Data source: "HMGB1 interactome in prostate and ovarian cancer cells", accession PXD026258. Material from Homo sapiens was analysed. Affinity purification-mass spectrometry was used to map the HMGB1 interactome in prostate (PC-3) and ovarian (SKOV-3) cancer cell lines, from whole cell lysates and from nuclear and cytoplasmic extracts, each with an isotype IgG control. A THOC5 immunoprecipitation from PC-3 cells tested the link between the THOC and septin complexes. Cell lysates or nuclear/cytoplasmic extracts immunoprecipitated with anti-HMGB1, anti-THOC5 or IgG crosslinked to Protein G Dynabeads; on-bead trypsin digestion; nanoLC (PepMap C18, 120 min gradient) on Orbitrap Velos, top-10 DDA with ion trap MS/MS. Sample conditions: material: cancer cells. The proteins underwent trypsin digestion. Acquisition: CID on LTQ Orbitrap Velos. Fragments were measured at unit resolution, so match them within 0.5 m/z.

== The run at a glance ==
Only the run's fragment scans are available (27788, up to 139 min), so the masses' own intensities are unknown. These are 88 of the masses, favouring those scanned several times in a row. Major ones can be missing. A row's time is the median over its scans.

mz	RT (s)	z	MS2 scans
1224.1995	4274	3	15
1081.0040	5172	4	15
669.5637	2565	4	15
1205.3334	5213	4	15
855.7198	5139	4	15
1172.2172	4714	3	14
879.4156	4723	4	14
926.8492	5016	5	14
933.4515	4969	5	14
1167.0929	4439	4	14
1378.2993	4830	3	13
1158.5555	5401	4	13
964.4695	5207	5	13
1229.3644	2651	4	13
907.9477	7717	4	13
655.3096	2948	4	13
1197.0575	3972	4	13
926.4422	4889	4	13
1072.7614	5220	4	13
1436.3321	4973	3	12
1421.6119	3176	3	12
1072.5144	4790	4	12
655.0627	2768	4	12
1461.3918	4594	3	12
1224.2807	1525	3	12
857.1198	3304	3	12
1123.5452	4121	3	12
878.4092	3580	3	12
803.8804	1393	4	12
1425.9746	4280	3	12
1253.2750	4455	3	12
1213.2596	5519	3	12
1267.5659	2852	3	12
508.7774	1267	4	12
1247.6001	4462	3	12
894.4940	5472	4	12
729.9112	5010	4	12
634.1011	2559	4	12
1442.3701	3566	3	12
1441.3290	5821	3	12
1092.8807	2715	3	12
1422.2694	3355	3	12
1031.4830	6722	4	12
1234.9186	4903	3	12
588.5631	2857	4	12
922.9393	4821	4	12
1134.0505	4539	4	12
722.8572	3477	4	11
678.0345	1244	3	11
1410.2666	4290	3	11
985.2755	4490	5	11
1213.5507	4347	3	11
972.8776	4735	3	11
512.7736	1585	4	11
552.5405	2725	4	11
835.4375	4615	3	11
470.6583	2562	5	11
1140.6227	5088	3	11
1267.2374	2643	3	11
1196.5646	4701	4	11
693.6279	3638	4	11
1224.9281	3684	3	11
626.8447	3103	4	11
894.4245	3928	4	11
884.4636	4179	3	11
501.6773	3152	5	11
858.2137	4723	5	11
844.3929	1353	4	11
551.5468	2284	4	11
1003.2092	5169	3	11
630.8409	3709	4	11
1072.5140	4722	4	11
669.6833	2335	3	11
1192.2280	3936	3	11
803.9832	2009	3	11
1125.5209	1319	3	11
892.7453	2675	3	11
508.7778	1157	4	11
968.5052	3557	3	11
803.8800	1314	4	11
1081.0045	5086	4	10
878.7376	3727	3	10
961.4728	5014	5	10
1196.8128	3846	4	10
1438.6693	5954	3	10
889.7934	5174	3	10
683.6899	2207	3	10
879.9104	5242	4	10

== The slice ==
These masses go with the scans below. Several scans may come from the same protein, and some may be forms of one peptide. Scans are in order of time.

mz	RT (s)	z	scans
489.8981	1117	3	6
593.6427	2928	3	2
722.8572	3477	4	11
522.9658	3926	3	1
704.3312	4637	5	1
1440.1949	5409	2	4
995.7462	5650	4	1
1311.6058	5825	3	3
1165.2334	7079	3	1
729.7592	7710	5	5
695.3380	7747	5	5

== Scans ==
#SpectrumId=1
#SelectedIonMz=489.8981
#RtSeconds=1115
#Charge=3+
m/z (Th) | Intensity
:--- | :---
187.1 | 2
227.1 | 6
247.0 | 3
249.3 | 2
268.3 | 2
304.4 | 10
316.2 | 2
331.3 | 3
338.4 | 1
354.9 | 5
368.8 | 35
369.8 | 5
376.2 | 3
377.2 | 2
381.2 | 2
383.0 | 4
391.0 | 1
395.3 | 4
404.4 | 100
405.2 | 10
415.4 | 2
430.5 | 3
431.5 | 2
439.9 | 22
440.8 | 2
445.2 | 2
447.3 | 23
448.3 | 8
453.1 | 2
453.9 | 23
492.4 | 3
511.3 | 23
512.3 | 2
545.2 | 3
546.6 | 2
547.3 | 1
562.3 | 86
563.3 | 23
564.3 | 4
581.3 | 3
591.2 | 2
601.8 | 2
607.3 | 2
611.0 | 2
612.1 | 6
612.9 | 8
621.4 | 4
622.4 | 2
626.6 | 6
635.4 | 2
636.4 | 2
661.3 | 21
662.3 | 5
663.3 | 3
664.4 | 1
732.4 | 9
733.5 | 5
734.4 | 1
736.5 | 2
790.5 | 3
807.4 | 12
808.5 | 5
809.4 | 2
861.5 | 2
Interpreted peaks: {"b2": 247.0, "b4 or y9^2": 447.3, "b9^2": 453.9, "y11^2": 511.3, "y6": 562.3, "y6+i": 563.3, "b14^2 or y14^2": 661.3}
Possible peptides:
* M[+15.9949]VAEAGSM[+15.9949]PAASSVK (90%)

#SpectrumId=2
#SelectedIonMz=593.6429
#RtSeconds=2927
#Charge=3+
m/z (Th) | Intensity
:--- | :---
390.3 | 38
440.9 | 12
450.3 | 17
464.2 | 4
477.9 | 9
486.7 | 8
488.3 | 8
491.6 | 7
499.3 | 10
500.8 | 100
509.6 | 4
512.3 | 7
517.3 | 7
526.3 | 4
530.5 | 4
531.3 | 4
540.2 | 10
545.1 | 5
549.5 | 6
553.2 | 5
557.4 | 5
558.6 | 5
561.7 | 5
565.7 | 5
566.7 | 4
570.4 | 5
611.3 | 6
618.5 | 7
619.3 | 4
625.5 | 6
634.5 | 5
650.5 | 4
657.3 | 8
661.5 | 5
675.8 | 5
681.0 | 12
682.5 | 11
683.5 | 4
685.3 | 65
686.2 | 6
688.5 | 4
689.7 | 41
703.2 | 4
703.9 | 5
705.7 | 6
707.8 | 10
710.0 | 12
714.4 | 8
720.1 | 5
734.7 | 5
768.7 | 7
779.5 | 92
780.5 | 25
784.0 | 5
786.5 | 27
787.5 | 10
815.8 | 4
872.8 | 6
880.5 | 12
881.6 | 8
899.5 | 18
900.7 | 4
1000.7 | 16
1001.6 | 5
Interpreted peaks: {"y6^2": 390.3, "y7^2": 440.9, "b8^2": 450.3, "b9^2": 500.8, "b5-18": 526.3, "y10^2": 618.5, "y6": 779.5, "y6+i": 780.5, "y7": 880.5, "y7+i": 881.6, "b8": 899.5, "b8+i": 900.7, "b9": 1000.7, "b9+i": 1001.6}
Possible peptides:
* EDVLSLLETFQLDTR (85%)

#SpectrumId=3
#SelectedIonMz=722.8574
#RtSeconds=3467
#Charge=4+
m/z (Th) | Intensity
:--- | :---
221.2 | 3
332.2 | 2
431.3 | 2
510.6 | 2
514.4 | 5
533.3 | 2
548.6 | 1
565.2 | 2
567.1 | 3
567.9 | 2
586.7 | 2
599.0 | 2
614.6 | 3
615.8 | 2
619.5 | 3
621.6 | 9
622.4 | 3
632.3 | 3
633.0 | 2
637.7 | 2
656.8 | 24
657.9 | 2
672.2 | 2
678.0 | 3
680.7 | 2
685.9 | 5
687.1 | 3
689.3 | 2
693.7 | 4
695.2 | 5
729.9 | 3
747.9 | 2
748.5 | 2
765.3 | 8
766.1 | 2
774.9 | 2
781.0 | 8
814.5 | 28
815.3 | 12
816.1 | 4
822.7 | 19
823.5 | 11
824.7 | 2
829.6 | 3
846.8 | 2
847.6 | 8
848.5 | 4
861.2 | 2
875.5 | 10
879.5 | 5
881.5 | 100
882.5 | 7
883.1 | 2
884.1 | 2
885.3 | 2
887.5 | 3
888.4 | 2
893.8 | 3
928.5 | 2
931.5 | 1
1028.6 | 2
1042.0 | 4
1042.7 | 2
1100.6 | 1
Interpreted peaks: nothing assigned
Possible peptides: unassigned

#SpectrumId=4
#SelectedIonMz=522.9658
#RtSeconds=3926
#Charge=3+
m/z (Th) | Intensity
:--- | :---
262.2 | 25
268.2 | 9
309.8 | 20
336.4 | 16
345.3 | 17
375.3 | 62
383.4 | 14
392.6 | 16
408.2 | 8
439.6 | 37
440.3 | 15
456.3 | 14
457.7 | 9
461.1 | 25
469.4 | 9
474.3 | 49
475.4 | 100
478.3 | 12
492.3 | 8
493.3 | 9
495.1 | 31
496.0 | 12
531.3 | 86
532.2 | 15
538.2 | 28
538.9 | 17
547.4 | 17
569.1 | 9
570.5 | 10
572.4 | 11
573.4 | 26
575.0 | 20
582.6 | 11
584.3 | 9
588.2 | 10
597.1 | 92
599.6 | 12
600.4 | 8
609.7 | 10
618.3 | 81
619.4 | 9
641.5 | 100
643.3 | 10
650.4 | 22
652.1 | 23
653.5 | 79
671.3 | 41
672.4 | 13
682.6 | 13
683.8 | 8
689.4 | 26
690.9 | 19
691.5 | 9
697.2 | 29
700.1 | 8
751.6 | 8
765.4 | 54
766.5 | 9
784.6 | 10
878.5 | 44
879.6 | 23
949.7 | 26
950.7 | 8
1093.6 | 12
Interpreted peaks: {"y2": 262.2, "b3": 268.2, "y6^2": 309.8, "y7^2": 345.3, "y3": 375.3, "b8^2": 383.4, "a5": 408.2, "b9^2": 439.6, "y4": 474.3, "b10^2": 475.4, "y5": 531.3, "y5+i": 532.2, "b12^2": 547.4, "b13^2": 597.1, "y6": 618.3, "y6+i": 619.4, "y13^2": 650.4, "b14^2": 653.5, "y7-18": 671.3, "y7": 689.4, "b15^2": 697.2, "y14^2": 700.1, "b8": 765.4, "b8+i": 766.5, "b9": 878.5, "b9+i": 879.6, "b10": 949.7, "b10+i": 950.7, "b12": 1093.6}
Possible peptides:
* APVPASELLASGVLSR (99%)

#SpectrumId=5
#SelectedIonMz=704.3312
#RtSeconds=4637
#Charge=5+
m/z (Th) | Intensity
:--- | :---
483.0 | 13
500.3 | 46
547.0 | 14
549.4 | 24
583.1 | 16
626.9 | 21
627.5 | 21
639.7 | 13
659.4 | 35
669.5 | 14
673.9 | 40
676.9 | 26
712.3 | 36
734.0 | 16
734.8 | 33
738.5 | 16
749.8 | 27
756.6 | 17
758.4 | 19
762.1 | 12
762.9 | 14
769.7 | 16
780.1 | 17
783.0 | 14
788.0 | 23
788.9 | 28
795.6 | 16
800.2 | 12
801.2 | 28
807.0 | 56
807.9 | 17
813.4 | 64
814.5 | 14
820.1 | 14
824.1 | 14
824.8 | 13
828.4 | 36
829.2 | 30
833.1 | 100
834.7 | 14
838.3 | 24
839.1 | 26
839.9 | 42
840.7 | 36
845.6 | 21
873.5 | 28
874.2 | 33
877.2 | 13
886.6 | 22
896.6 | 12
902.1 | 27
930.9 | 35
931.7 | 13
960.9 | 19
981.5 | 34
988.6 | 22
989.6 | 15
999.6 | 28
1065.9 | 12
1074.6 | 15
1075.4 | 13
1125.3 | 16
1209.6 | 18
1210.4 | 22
Interpreted peaks: nothing assigned
Possible peptides: not identified

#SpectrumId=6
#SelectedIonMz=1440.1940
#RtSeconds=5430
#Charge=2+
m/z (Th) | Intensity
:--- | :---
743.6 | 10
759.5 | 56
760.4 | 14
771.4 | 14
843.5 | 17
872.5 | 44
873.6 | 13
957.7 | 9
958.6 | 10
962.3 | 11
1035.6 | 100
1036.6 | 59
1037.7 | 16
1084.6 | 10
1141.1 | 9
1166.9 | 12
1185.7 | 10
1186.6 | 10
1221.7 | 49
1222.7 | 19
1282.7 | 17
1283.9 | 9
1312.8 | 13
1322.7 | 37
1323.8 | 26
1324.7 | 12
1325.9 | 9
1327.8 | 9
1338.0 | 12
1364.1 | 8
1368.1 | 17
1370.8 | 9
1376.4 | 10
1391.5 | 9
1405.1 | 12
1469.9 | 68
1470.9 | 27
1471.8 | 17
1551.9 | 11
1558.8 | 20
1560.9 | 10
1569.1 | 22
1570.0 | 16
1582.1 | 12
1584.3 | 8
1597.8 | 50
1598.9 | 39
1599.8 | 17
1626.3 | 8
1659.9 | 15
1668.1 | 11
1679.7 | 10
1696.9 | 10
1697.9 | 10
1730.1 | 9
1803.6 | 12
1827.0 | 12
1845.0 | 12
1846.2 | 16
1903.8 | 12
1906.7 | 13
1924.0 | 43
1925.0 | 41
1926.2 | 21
Interpreted peaks: {"y6": 759.5, "y6+i": 760.4, "y7": 872.5, "y7+i": 873.6, "b9": 957.7, "y15^2": 962.3, "y8": 1035.6, "y8+i": 1036.6, "y18^2": 1141.1, "y9": 1221.7, "y9+i": 1222.7, "b12": 1282.7, "b12+i": 1283.9, "y10": 1322.7, "y10+i": 1323.8, "y11": 1469.9, "y11+i": 1470.9, "y12": 1597.8, "y12+i": 1598.9, "y13": 1696.9, "y13+i": 1697.9, "b16-18": 1827.0, "b16": 1845.0, "b16+i": 1846.2}
Possible peptides:
* VVVDVSQDDPEVQFTWYINNEQVR (90%)

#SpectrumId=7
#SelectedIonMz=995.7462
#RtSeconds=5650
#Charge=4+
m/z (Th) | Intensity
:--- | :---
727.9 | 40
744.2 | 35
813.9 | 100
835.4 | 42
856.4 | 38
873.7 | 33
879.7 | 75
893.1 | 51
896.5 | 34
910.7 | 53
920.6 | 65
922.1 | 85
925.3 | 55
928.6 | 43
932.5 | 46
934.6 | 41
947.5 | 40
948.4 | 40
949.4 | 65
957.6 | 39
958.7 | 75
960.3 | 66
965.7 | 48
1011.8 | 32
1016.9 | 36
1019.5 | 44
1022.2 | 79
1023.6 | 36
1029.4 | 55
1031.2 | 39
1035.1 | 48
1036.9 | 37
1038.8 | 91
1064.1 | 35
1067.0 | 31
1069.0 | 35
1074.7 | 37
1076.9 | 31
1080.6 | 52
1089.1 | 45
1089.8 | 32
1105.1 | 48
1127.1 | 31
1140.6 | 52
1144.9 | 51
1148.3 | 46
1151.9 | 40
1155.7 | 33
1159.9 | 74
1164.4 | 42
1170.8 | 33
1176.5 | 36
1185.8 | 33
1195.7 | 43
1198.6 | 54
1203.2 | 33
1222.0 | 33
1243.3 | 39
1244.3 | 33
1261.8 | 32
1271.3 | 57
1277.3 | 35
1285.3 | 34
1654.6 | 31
Interpreted peaks: {"y9": 1023.6, "b11": 1164.4, "y23^2": 1285.3}
Possible peptides:
* FQTVDSSNIDGFVNCTKILGNLDFLITGLNGDPWHK as its M+1 isotope (50%)
* FQTVDSSNIDGFVNCTKILGNLDFLITGLN[+0.9840]GDPWHK (5%)
The 1 Da shift has two readings: isotope or deamidation.

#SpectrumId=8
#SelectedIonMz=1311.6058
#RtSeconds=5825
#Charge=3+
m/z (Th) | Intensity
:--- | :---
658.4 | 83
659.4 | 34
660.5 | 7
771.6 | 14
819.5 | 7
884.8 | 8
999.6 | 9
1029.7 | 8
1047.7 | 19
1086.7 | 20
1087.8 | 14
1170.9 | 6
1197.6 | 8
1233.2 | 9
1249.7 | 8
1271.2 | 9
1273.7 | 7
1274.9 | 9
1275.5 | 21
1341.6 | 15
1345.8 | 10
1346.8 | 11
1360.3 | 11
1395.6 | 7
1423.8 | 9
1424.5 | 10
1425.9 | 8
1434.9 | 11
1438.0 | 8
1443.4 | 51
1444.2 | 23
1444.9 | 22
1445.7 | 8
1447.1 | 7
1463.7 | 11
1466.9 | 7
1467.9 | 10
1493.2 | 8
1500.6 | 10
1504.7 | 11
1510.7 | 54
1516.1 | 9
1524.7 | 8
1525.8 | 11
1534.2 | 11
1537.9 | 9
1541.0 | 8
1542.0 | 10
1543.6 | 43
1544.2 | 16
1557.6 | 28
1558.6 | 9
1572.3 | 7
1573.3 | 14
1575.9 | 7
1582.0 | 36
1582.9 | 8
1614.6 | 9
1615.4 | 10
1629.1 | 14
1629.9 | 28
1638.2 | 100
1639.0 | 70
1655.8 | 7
Interpreted peaks: {"y5": 658.4, "y5+i": 659.4, "y6": 771.6, "b7": 819.5, "y7": 884.8, "y8": 999.6, "b9-18": 1029.7, "b9": 1047.7, "y9": 1086.7, "y9+i": 1087.8, "y11": 1345.8, "y11+i": 1346.8, "b27^2": 1423.8, "y27^2": 1443.4, "y12": 1444.9, "b29^2": 1524.7, "y29^2": 1557.6, "b30-18^2": 1572.3, "b31^2": 1638.2}
Possible peptides:
* AFEETQIDIPGGGSHGGSTMSLWEVMQSDLIPEEQR as its M+1 isotope (20%)
* AFEETQIDIPGGGSHGGSTMSLWEVMQ[+0.9840]SDLIPEEQR (15%)
The 1 Da shift has two readings: isotope or deamidation.

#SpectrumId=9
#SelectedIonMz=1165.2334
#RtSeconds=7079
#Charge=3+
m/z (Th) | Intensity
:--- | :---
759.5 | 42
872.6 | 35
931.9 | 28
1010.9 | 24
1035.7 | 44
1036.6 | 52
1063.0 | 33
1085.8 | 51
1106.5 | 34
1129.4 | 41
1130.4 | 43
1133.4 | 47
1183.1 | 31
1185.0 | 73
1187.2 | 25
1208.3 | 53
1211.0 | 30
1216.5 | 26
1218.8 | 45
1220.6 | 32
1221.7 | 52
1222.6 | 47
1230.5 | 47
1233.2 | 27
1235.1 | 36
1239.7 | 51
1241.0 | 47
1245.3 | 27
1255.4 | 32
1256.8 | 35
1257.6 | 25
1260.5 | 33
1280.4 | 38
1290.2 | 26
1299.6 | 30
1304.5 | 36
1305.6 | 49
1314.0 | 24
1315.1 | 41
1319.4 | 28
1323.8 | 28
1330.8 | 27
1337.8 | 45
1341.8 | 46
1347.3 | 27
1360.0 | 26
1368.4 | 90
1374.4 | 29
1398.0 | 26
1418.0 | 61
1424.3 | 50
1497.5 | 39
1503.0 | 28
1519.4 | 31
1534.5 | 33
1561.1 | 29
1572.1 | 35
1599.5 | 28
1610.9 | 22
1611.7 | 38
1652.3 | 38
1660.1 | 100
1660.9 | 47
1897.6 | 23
Interpreted peaks: {"b11": 1221.7, "b11+i": 1222.6, "b25^2": 1360.0, "b15": 1611.7}
Possible peptides:
* ESGKFQGFARLSSESHHGGSPIHWVLPAGMSAK as its M+1 isotope (25%)
* ESGKFQ[+0.9840]GFARLSSESHHGGSPIHWVLPAGMSAK (20%)
* VLSSTINNQAVETDEGIEEEIPDSPGIEKHDK (15%)

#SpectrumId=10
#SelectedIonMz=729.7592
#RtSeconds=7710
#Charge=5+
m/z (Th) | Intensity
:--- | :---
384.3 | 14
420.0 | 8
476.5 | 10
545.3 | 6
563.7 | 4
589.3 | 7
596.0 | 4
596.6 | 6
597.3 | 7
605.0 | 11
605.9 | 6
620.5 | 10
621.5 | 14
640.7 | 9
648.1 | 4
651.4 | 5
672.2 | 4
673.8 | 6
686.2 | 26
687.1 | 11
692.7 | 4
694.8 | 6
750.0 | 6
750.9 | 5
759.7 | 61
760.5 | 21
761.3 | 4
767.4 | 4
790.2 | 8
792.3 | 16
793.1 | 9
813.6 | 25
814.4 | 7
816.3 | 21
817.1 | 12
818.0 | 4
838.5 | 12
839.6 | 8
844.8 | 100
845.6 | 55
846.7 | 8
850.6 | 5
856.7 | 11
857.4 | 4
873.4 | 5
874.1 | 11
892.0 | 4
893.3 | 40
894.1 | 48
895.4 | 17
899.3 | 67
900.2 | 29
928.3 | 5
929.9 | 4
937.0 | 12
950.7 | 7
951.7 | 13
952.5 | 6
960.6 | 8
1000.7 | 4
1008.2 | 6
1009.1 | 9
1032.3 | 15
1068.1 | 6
Interpreted peaks: {"b8^2": 420.0, "b9^2": 476.5, "b6": 620.5, "y11^2": 621.5, "y12^2": 686.2, "y13^2": 759.7, "b7": 767.4, "y14^2": 816.3, "b8": 838.5, "b8+i": 839.6, "y15^2": 844.8, "y16^2": 894.1, "y25^3": 937.0, "y17^2": 950.7, "b9": 951.7, "b9+i": 952.5, "y26^3": 960.6, "b19^2": 1008.2, "y18^2": 1032.3}
Possible peptides:
* FQSSAVM[+15.9949]ALQEACEAYLVGLFEDTNLCAIHAKR (90%)

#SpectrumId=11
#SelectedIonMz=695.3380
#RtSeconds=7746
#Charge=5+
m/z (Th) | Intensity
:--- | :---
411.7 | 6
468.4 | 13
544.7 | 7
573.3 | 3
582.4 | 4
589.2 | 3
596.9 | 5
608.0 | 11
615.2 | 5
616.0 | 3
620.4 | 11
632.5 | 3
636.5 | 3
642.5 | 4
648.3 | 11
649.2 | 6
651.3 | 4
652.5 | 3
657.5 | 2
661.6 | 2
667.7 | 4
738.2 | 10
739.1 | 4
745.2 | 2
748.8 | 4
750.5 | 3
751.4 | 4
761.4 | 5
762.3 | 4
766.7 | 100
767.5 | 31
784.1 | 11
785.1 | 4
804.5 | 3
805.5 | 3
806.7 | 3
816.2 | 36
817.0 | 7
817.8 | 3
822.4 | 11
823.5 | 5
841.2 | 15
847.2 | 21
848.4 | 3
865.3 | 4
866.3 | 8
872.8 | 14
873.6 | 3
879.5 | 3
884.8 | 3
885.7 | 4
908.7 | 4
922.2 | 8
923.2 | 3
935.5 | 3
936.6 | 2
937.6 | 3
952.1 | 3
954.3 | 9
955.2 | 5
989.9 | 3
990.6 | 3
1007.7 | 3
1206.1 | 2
Interpreted peaks: {"y4": 468.4, "y11^2": 608.0, "b6": 620.4, "y6": 642.5, "y13^2": 738.2, "b7": 751.4, "y14^2": 766.7, "b15^2": 784.1, "y15^2": 816.2, "b8": 822.4, "b8+i": 823.5, "y23-18^3 or y23-17^3": 841.2, "y23^3": 847.2, "y16^2": 872.8, "b9": 935.5, "b9+i": 936.6, "y17^2": 954.3}
Possible peptides:
* FQSSAVMALQEACEAYLVGLFEDTNLCAIHAK (90%)

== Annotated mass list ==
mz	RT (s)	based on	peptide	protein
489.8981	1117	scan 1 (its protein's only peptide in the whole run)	M[+15.9949]VAEAGSM[+15.9949]PAASSVK	POTEM (or a close relative) (rests on one peptide)
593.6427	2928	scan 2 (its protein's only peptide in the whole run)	EDVLSLLETFQLDTR	FANCD2 (rests on one peptide)
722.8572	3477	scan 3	unknown	-
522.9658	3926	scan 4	APVPASELLASGVLSR	PLEC
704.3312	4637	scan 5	unknown	-
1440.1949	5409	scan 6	VVVDVSQDDPEVQFTWYINNEQVR	-
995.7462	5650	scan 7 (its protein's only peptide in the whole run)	FQTVDSSNIDGFVNCTKILGNLDFLITGLNGDPWHK as its M+1 isotope (uncertain)	ERBB3, if the peptide is right (rests on one peptide)
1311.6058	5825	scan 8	AFEETQIDIPGGGSHGGSTMSLWEVMQSDLIPEEQR as its M+1 isotope (only a guess)	PLEC, if the peptide is right
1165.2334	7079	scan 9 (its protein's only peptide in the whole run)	ESGKFQGFARLSSESHHGGSPIHWVLPAGMSAK as its M+1 isotope (only a guess)	YTHDC1, if the peptide is right (rests on one peptide)
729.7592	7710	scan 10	FQSSAVM[+15.9949]ALQEACEAYLVGLFEDTNLCAIHAKR	H3C1
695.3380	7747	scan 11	FQSSAVMALQEACEAYLVGLFEDTNLCAIHAK	H3C1

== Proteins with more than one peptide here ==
- Scans 10 and 11: 2 peptides of Histone H3.1 (H3C1, P68431). These scans cover residues 85-117 of its 136 residues.